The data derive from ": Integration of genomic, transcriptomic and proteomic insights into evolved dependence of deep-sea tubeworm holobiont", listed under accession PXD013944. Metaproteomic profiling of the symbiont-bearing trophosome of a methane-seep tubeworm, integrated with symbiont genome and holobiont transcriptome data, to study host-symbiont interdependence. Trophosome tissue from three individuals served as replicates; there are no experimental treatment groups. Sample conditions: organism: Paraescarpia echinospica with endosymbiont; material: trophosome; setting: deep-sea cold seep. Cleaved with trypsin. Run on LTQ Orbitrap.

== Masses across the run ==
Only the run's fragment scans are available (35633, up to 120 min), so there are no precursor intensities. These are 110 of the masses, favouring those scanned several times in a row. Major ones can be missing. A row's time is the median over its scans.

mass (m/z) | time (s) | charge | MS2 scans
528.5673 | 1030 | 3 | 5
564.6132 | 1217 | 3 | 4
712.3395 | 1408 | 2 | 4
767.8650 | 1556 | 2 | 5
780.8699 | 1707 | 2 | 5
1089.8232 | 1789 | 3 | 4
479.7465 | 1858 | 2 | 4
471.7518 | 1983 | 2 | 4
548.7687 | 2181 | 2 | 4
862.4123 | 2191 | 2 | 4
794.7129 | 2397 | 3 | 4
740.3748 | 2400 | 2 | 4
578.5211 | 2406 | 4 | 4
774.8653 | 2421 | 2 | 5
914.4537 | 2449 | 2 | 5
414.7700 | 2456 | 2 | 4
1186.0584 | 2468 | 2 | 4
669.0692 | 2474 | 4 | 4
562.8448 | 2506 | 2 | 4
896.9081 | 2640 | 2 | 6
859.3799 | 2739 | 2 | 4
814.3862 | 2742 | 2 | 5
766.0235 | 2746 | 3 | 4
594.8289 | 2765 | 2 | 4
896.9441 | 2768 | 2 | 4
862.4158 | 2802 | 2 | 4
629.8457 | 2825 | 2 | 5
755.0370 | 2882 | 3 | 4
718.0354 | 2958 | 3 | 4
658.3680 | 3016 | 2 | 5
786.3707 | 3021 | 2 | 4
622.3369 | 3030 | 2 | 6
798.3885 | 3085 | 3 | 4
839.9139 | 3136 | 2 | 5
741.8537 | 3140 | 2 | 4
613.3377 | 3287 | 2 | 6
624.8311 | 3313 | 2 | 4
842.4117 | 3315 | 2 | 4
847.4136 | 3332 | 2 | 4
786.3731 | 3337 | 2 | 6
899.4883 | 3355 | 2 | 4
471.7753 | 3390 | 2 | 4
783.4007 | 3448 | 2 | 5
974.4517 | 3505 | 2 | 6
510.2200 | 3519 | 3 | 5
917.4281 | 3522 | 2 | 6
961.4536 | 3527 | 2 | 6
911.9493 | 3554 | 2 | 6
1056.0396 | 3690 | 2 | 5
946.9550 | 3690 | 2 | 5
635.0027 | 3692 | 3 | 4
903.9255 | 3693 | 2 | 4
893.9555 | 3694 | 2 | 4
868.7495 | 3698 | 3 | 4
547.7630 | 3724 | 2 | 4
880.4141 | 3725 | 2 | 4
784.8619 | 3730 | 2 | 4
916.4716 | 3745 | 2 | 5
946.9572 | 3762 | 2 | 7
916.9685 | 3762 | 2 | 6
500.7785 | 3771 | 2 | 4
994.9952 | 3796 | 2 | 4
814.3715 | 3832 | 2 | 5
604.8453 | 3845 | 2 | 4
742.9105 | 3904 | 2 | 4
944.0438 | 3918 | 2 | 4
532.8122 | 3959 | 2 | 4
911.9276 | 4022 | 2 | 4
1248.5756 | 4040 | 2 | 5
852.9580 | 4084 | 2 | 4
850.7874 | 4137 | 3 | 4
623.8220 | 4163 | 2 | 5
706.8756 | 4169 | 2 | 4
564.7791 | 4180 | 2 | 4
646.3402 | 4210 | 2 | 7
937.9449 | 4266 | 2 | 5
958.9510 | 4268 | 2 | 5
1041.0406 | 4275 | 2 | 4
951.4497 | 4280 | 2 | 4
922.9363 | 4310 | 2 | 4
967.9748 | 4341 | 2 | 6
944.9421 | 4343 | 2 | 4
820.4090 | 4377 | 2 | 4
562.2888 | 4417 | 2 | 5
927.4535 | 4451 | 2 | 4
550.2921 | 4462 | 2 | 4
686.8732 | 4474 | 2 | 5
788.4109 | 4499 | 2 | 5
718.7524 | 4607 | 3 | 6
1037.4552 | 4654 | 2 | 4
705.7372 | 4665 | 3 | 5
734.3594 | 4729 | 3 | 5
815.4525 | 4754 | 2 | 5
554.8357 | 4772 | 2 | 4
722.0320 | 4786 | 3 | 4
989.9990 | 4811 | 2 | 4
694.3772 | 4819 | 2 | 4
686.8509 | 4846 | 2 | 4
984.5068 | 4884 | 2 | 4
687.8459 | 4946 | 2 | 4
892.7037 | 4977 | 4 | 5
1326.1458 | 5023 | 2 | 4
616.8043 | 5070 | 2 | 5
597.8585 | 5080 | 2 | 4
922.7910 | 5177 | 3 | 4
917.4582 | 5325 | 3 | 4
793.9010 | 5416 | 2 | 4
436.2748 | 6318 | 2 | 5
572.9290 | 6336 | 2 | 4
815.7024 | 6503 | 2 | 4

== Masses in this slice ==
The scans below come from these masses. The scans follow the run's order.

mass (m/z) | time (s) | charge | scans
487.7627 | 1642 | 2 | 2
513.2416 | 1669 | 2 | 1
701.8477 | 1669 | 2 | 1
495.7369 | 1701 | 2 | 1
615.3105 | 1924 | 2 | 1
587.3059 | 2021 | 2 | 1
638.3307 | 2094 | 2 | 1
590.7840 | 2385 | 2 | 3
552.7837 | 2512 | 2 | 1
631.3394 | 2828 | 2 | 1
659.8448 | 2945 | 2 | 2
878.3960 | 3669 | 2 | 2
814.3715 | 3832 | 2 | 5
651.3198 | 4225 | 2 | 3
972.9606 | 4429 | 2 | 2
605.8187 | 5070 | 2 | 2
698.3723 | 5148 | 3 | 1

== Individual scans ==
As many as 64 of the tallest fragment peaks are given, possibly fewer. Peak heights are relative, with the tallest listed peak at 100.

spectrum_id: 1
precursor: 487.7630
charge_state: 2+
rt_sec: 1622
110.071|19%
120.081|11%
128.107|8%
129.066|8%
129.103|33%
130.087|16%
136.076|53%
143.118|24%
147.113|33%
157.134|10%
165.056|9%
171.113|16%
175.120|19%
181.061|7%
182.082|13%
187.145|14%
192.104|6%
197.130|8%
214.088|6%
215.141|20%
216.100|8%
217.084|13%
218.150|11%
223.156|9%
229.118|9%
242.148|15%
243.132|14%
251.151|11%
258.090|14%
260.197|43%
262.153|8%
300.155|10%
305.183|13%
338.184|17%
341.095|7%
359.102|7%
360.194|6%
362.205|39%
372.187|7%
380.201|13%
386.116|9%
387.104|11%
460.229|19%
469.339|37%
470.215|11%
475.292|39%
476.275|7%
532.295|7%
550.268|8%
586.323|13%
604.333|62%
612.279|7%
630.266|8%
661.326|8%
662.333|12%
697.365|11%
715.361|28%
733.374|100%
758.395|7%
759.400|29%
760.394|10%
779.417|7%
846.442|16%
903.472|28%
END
Call: AGLEELGSAK (confident)
Explained peaks:
* 147.113 = y1
* 218.150 = y2
* 305.183 = y3
* 362.205 = y4
* 475.292 = y5
* 604.333 = y6
* 733.374 = y7
* 903.472 = y9
* 129.066 = b2
* 242.148 = b3
* 129.103 = y1-18
* 130.087 = y1-17
* 586.323 = y6-18
* 715.361 = y7-18
* 216.100 = int. GSA
* 300.155 = int. GLE

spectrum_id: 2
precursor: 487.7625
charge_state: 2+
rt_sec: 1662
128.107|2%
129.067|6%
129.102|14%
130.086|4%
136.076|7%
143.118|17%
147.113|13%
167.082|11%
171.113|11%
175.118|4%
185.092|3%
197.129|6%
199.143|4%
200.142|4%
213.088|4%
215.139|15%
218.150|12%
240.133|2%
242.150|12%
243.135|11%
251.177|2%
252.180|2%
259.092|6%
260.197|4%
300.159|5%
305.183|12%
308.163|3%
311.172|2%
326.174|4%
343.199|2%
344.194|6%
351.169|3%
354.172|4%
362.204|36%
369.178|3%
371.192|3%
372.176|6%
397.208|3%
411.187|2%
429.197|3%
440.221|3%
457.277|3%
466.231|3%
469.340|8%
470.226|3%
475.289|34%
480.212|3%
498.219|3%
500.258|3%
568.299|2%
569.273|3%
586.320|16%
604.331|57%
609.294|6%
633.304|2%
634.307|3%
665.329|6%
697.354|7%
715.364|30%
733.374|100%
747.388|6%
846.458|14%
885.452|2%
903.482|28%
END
The same precursor as scan 1. Shared peaks include scan 1's y1, y2, y3, y4, y5, y6, y7 and y9.
Call: AGLEELGSAK (confident)
Explained peaks:
* 147.113 = y1
* 218.150 = y2
* 305.183 = y3
* 362.204 = y4
* 475.289 = y5
* 604.331 = y6
* 733.374 = y7
* 846.458 = y8
* 903.482 = y9
* 129.067 = b2
* 242.150 = b3
* 371.192 = b4
* 129.102 = y1-18
* 130.086 = y1-17
* 200.142 = y2-18
* 344.194 = y4-18
* 457.277 = y5-18
* 586.320 = y6-18
* 715.364 = y7-18
* 343.199 = a4
* 143.118 = int. GL-28
* 171.113 = int. GL
* 215.139 = int. LE-28
* 243.135 = int. LE
* 259.092 = int. EE
* 300.159 = int. GLE
* 372.176 = int. LEE
* 429.197 = int. GLEE

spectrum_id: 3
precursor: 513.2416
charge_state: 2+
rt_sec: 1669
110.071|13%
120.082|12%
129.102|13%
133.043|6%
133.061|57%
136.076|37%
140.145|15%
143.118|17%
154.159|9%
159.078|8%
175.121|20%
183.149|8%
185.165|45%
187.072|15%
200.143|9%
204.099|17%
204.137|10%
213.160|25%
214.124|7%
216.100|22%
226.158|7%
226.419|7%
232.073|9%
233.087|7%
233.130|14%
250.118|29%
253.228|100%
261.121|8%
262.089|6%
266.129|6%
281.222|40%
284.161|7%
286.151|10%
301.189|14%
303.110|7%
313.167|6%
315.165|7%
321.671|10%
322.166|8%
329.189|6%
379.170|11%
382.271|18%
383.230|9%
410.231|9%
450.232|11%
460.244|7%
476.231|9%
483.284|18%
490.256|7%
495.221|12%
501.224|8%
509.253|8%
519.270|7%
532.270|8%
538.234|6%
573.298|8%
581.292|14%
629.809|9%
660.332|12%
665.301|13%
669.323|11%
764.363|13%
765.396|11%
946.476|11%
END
Call: unknown

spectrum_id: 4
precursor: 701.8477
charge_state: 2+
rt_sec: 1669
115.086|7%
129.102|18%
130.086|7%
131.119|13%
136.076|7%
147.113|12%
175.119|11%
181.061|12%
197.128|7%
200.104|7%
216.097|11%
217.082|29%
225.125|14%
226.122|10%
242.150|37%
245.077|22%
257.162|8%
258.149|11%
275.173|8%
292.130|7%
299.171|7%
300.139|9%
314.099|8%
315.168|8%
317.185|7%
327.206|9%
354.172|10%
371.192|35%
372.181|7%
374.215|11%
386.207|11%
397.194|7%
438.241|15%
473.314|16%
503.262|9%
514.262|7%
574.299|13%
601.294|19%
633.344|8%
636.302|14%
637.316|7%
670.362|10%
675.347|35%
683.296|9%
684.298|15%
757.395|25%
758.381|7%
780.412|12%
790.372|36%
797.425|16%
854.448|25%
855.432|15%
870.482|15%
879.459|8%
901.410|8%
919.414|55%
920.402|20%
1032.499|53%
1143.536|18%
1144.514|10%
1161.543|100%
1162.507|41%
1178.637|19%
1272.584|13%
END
Call: IQELEDTAEQAR (confident)
Explained peaks:
* 175.119 = y1
* 374.215 = y3
* 503.262 = y4
* 574.299 = y5
* 675.347 = y6
* 790.372 = y7
* 919.414 = y8
* 1032.499 = y9
* 1161.543 = y10
* 242.150 = b2
* 371.192 = b3
* 901.410 = y8-18
* 1143.536 = y10-18
* 1144.514 = y10-17
* 1272.584 = y11-17
* 636.302 = y11-18^2
* 225.125 = b2-17
* 200.104 = int. QA
* 217.082 = int. DT
* 245.077 = int. ED

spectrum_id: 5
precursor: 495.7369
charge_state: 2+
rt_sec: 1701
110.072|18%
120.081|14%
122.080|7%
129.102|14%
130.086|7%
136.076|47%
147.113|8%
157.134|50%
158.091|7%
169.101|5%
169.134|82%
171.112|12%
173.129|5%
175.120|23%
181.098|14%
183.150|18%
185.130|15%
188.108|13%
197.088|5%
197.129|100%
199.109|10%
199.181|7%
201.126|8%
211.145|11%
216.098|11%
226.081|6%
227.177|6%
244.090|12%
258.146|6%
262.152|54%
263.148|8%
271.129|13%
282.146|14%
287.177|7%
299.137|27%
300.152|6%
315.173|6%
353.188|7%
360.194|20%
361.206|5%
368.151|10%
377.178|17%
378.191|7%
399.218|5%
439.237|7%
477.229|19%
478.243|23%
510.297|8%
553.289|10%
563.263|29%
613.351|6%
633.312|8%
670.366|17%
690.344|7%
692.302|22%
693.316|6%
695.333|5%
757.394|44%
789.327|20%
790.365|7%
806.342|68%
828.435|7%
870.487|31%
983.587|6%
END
Call: ALNEWDSR (confident)
Explained peaks:
* 175.120 = y1
* 262.152 = y2
* 377.178 = y3
* 563.263 = y4
* 692.302 = y5
* 806.342 = y6
* 185.130 = b2
* 158.091 = y1-17
* 789.327 = y6-17
* 282.146 = b3-17
* 157.134 = a2

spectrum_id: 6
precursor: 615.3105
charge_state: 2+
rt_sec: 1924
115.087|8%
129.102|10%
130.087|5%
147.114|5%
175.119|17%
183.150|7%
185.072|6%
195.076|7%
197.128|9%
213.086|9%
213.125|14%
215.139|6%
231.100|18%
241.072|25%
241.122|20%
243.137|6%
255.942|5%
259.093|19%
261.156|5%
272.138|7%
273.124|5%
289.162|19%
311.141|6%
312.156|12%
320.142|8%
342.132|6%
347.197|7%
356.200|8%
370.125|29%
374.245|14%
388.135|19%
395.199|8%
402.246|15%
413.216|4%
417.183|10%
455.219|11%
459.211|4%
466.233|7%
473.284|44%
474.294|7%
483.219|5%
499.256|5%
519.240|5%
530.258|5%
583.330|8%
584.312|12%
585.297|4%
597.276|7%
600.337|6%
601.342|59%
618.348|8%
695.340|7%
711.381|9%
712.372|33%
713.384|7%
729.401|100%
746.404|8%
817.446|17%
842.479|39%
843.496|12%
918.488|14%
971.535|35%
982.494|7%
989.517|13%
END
Call: EEEIQQALNR (confident)
Explained peaks:
* 175.119 = y1
* 289.162 = y2
* 402.246 = y3
* 473.284 = y4
* 601.342 = y5
* 729.401 = y6
* 842.479 = y7
* 971.535 = y8
* 259.093 = b2
* 388.135 = b3
* 272.138 = y2-17
* 584.312 = y5-17
* 712.372 = y6-17
* 370.125 = b3-18
* 231.100 = a2

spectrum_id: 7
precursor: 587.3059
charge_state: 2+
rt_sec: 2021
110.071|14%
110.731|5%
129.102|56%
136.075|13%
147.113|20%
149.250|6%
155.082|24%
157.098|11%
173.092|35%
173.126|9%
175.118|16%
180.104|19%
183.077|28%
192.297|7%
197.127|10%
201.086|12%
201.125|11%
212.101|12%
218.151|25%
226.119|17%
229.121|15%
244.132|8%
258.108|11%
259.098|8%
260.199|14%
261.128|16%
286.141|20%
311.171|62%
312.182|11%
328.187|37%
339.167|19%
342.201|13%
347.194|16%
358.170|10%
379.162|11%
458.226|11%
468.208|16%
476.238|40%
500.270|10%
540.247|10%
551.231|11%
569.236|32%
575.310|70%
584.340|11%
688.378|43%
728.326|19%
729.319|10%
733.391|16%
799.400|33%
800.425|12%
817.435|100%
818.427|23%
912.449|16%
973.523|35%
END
Call: EAGVEIVEEAK (confident)
Explained peaks:
* 147.113 = y1
* 218.151 = y2
* 347.194 = y3
* 476.238 = y4
* 575.310 = y5
* 688.378 = y6
* 817.435 = y7
* 973.523 = y9
* 201.086 = b2
* 258.108 = b3
* 129.102 = y1-18
* 201.125 = y2-17
* 458.226 = y4-18
* 183.077 = b2-18
* 339.167 = b4-18
* 468.208 = b5-18
* 173.092 = a2
* 157.098 = int. GV
* 229.121 = int. VE
* 286.141 = int. GVE
* 342.201 = int. VEI

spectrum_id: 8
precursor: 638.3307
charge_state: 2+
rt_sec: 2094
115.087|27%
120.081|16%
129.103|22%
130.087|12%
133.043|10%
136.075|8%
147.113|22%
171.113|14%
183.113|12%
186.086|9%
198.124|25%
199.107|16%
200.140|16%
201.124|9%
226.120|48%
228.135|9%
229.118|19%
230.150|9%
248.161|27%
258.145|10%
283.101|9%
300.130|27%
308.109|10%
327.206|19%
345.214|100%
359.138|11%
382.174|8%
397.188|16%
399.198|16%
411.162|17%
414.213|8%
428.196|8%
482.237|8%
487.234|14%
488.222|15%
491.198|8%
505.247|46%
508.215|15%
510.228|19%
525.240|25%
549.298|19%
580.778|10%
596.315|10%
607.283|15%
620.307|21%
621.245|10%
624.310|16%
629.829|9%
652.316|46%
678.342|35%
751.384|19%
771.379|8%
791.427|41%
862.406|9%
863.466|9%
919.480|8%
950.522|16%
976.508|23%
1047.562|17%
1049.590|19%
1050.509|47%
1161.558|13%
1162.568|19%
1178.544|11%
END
Call: LDAGQLETTATR (confident)
Explained peaks:
* 549.298 = y5
* 678.342 = y6
* 791.427 = y7
* 919.480 = y8
* 976.508 = y9
* 1162.568 = y11
* 229.118 = b2
* 201.124 = a2

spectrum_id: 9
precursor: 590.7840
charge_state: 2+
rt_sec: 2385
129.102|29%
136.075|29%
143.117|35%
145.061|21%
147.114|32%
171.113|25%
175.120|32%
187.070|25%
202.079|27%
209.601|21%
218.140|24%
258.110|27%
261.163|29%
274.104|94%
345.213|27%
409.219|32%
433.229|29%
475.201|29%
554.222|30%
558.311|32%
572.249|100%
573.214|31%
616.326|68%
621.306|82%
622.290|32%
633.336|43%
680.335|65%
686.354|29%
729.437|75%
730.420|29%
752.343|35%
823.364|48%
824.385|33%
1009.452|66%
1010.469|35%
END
Call: VAGEAMPDFSR isolated at M+1 (fairly confident)
Explained peaks:
* 175.120 = y1
* 409.219 = y3
* 621.306 = y5
* 752.343 = y6
* 823.364 = y7
* 1009.452 = y9
* 171.113 = b2
* 143.117 = a2
* 258.110 = int. AGE

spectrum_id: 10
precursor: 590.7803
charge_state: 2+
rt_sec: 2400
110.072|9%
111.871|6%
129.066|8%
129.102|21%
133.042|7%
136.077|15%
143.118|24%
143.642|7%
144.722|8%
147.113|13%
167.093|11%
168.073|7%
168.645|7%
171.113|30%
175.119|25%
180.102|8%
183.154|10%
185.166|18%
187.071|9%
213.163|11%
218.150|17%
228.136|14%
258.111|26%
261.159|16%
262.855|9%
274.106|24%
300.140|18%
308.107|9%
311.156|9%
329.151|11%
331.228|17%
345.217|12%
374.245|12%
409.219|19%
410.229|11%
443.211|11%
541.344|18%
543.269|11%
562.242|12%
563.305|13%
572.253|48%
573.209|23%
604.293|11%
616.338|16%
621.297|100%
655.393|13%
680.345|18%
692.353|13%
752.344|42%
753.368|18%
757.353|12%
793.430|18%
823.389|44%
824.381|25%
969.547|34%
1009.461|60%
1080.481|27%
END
Call: VAGEAMPDFSR isolated at M+1 (confident)
Explained peaks:
* 175.119 = y1
* 409.219 = y3
* 621.297 = y5
* 311.156 = y5^2
* 752.344 = y6
* 823.389 = y7
* 1080.481 = y10
* 171.113 = b2
* 228.136 = b3
* 143.118 = a2
* 258.111 = int. AGE
* 300.140 = int. AMP

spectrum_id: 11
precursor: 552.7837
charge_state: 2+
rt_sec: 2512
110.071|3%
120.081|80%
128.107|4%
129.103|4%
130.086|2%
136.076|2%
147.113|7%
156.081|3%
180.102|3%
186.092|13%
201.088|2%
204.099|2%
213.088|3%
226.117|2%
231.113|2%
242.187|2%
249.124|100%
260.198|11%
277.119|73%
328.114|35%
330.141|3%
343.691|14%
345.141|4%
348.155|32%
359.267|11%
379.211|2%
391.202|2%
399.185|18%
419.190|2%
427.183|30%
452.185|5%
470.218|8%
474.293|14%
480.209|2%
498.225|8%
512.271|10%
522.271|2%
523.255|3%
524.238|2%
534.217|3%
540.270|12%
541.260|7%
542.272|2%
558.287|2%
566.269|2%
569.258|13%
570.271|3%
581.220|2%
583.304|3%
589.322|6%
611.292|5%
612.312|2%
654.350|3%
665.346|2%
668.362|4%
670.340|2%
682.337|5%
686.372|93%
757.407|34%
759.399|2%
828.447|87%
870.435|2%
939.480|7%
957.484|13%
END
Call: FEAAPDDVLK (confident)
Explained peaks:
* 147.113 = y1
* 260.198 = y2
* 359.267 = y3
* 474.293 = y4
* 589.322 = y5
* 686.372 = y6
* 343.691 = y6^2
* 757.407 = y7
* 379.211 = y7^2
* 828.447 = y8
* 957.484 = y9
* 277.119 = b2
* 348.155 = b3
* 419.190 = b4
* 129.103 = y1-18
* 130.086 = y1-17
* 242.187 = y2-18
* 668.362 = y6-18
* 939.480 = y9-18
* 330.141 = b3-18
* 498.225 = b5-18
* 249.124 = a2
* 201.088 = int. EA
* 213.088 = int. PD
* 328.114 = int. PDD
* 427.183 = int. PDDV
* 540.270 = int. PDDVL
* 120.081 = immonium F

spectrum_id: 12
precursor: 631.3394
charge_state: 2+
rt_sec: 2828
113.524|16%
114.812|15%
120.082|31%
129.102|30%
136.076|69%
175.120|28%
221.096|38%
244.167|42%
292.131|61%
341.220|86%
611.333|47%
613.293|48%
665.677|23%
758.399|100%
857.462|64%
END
Call: YGALVFAVEHR (confident)
Explained peaks:
* 175.120 = y1
* 611.333 = y5
* 758.399 = y6
* 857.462 = y7
* 221.096 = b2
* 292.131 = b3
* 341.220 = int. GALV
* 120.082 = immonium F
* 136.076 = immonium Y

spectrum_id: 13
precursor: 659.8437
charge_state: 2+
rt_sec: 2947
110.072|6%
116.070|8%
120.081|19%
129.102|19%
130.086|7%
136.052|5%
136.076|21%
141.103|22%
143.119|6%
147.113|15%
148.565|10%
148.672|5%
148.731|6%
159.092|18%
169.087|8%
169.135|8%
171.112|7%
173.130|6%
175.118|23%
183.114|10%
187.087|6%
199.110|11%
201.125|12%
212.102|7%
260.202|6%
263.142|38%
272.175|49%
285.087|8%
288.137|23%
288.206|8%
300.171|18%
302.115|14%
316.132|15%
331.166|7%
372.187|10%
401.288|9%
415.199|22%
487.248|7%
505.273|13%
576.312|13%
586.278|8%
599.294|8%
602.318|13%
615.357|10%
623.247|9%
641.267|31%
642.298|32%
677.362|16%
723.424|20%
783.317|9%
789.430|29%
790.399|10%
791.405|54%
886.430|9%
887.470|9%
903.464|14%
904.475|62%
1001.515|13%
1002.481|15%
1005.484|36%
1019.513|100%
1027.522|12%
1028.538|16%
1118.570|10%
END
Call: LWDLNTAQTTR (confident)
Explained peaks:
* 175.118 = y1
* 505.273 = y4
* 576.312 = y5
* 677.362 = y6
* 791.405 = y7
* 904.475 = y8
* 1019.513 = y9
* 300.171 = b2
* 415.199 = b3
* 887.470 = y8-17
* 1002.481 = y9-17
* 272.175 = a2
* 159.092 = immonium W

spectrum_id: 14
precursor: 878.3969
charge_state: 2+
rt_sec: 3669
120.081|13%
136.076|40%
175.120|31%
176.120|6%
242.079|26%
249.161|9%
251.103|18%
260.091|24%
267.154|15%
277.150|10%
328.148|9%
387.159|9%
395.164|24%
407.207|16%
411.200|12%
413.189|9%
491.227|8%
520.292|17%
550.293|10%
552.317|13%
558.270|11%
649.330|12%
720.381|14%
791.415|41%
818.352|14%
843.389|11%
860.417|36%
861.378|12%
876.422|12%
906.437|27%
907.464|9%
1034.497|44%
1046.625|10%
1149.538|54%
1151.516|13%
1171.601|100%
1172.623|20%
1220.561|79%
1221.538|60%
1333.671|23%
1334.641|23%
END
Call: GSDYLADQDAAEIMTR (confident)
Explained peaks:
* 175.120 = y1
* 407.207 = y3
* 520.292 = y4
* 649.330 = y5
* 720.381 = y6
* 791.415 = y7
* 906.437 = y8
* 1034.497 = y9
* 1149.538 = y10
* 1220.561 = y11
* 260.091 = b3
* 242.079 = b3-18
* 136.076 = immonium Y

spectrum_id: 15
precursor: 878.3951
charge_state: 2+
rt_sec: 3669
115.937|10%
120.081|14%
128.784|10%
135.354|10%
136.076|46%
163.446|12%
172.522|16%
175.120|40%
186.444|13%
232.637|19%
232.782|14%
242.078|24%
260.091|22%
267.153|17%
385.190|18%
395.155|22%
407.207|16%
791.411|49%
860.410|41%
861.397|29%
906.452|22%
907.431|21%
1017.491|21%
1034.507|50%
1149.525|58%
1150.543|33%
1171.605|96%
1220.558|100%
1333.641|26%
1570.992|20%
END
The same precursor as scan 14 and at about the same time. Shared peaks include scan 14's b3, y1, y3, y7, y8, y9, y10 and y11.
Call: GSDYLADQDAAEIMTR (confident)
Explained peaks:
* 175.120 = y1
* 407.207 = y3
* 791.411 = y7
* 906.452 = y8
* 1034.507 = y9
* 1149.525 = y10
* 1220.558 = y11
* 1333.641 = y12
* 260.091 = b3
* 242.078 = b3-18
* 136.076 = immonium Y

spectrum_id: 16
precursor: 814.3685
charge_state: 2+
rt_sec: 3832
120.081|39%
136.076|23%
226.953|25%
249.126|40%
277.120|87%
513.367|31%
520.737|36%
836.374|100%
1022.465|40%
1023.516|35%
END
Call: FEVTEWPQEDYGK (fairly confident)
Explained peaks:
* 836.374 = y7
* 1022.465 = y8
* 277.120 = b2
* 249.126 = a2
* 120.081 = immonium F
* 136.076 = immonium Y

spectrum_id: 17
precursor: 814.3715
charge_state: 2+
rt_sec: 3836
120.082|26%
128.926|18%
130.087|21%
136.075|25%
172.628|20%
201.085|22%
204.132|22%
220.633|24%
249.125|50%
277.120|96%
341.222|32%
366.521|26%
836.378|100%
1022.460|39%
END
Same precursor as scan 16 and at about the same time. Recurring here: scan 16's b2, y7 and y8.
Call: FEVTEWPQEDYGK (fairly confident)
Explained peaks:
* 204.132 = y2
* 836.378 = y7
* 1022.460 = y8
* 277.120 = b2
* 130.087 = y1-17
* 249.125 = a2
* 120.082 = immonium F
* 136.075 = immonium Y

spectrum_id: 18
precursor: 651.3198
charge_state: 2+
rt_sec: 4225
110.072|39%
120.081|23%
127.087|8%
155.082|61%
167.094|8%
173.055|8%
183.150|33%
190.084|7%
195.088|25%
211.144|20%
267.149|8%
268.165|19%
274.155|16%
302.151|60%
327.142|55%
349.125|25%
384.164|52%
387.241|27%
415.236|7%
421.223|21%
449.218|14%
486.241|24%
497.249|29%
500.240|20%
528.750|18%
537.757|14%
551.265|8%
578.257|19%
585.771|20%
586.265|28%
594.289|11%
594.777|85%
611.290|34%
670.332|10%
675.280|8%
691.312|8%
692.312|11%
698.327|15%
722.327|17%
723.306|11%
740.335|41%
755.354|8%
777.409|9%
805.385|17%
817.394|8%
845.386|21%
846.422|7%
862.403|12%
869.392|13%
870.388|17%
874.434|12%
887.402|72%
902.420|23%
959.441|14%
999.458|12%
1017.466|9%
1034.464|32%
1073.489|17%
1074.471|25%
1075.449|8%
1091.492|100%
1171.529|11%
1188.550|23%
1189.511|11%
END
Call: LPGFFENLGHGN (confident)
Explained peaks:
* 190.084 = y2
* 327.142 = y3
* 384.164 = y4
* 497.249 = y5
* 611.290 = y6
* 740.335 = y7
* 887.402 = y8
* 1034.464 = y9
* 1091.492 = y10
* 1188.550 = y11
* 594.777 = y11^2
* 211.144 = b2
* 268.165 = b3
* 415.236 = b4
* 805.385 = b7
* 173.055 = y2-17
* 722.327 = y7-18
* 723.306 = y7-17
* 869.392 = y8-18
* 1073.489 = y10-18
* 1074.471 = y10-17
* 1171.529 = y11-17
* 585.771 = y11-18^2
* 586.265 = y11-17^2
* 183.150 = a2
* 387.241 = a4
* 127.087 = int. PG-28
* 155.082 = int. PG
* 167.094 = int. GH-28
* 195.088 = int. GH
* 302.151 = int. PGF
* 449.218 = int. PGFF
* 110.072 = immonium H
* 120.081 = immonium F

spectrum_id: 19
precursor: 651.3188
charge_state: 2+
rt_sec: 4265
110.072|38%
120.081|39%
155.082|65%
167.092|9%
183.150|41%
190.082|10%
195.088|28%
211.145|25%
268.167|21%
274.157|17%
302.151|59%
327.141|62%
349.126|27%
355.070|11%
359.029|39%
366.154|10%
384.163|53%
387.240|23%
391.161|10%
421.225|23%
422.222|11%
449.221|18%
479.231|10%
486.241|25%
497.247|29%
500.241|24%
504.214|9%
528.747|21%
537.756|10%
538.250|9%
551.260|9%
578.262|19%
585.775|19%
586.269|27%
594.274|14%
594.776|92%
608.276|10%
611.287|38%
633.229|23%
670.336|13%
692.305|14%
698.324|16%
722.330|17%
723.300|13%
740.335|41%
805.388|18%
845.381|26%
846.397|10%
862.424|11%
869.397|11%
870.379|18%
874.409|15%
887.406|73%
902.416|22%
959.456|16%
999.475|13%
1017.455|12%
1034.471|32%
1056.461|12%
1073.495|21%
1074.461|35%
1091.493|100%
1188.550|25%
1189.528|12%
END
Same precursor as scan 18. Shared peaks include that scan's y5, y6, y7, y8, y9, y10, y11 and y11^2.
Call: LPGFFENLGHGN (confident)
Explained peaks:
* 190.082 = y2
* 327.141 = y3
* 384.163 = y4
* 497.247 = y5
* 611.287 = y6
* 740.335 = y7
* 887.406 = y8
* 1034.471 = y9
* 1091.493 = y10
* 1188.550 = y11
* 594.776 = y11^2
* 211.145 = b2
* 268.167 = b3
* 805.388 = b7
* 366.154 = y4-18
* 722.330 = y7-18
* 723.300 = y7-17
* 869.397 = y8-18
* 870.379 = y8-17
* 1017.455 = y9-17
* 1074.461 = y10-17
* 585.775 = y11-18^2
* 586.269 = y11-17^2
* 183.150 = a2
* 155.082 = int. PG
* 167.092 = int. GH-28
* 195.088 = int. GH
* 302.151 = int. PGF
* 391.161 = int. FEN
* 449.221 = int. PGFF
* 578.262 = int. PGFFE
* 692.305 = int. PGFFEN
* 110.072 = immonium H
* 120.081 = immonium F

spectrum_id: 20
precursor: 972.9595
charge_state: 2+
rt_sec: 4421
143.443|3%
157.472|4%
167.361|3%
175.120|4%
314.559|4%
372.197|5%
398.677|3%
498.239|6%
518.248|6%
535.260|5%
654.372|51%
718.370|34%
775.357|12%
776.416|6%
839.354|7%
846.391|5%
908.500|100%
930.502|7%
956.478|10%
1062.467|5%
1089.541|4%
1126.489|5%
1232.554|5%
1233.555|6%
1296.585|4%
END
Call: SLGNYIGITDAPEDM[Oxidation]FGK isolated at M+1 (fairly confident)
Explained peaks:
* 498.239 = y4
* 839.354 = y7
* 1126.489 = y10
* 1296.585 = y12
* 372.197 = b4
* 535.260 = b5

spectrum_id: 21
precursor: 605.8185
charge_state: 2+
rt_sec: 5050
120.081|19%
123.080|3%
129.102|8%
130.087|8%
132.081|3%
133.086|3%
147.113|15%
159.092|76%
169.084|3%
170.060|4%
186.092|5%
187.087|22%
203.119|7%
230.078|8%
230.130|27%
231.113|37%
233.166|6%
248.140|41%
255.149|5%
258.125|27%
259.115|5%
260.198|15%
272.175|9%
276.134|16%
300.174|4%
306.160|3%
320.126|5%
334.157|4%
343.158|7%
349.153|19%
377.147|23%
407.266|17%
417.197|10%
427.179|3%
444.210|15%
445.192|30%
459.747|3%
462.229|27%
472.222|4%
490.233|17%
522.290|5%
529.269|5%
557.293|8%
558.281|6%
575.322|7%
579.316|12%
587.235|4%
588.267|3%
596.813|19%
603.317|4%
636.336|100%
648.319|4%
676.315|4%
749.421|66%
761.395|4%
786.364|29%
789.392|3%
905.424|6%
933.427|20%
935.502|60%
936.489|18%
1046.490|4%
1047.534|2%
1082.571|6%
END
Call: QFWLGGDFIK (confident)
Explained peaks:
* 147.113 = y1
* 260.198 = y2
* 407.266 = y3
* 522.290 = y4
* 579.316 = y5
* 636.336 = y6
* 749.421 = y7
* 935.502 = y8
* 1082.571 = y9
* 276.134 = b2
* 129.102 = y1-18
* 130.087 = y1-17
* 258.125 = b2-18
* 445.192 = b3-17
* 557.293 = b4-18
* 786.364 = b7-18
* 933.427 = b8-18
* 248.140 = a2
* 596.813 = prec-18^2
* 230.078 = int. GGD
* 272.175 = int. WL-28
* 300.174 = int. WL
* 306.160 = int. FW-28
* 320.126 = int. GDF
* 334.157 = int. FW
* 377.147 = int. GGDF
* 120.081 = immonium F
* 159.092 = immonium W

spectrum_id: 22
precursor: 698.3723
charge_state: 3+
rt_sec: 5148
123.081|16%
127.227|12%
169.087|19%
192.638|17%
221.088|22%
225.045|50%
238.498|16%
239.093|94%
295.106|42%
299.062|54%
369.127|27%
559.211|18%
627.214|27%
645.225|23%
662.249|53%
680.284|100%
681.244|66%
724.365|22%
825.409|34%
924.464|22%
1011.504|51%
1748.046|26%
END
Call: IGGGVLGWNNISVTGVYETR isolated at M+1 (tentative)
Explained peaks:
* 724.365 = y6
* 825.409 = y7
* 924.464 = y8
* 1011.504 = y9

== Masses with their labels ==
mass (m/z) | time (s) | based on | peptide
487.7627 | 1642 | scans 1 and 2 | AGLEELGSAK
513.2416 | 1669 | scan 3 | unlabelled
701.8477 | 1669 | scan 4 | IQELEDTAEQAR
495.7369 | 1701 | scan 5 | ALNEWDSR
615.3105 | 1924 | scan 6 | EEEIQQALNR
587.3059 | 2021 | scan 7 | EAGVEIVEEAK
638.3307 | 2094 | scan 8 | LDAGQLETTATR
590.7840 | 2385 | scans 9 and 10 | VAGEAMPDFSR isolated at M+1
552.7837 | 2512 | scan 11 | FEAAPDDVLK
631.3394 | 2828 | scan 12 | YGALVFAVEHR
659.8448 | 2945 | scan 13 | LWDLNTAQTTR
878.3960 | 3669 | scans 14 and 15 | GSDYLADQDAAEIMTR
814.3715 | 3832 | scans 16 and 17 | FEVTEWPQEDYGK
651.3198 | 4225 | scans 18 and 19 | LPGFFENLGHGN
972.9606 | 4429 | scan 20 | SLGNYIGITDAPEDM[Oxidation]FGK isolated at M+1
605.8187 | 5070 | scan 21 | QFWLGGDFIK
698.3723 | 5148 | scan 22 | IGGGVLGWNNISVTGVYETR isolated at M+1 (uncertain)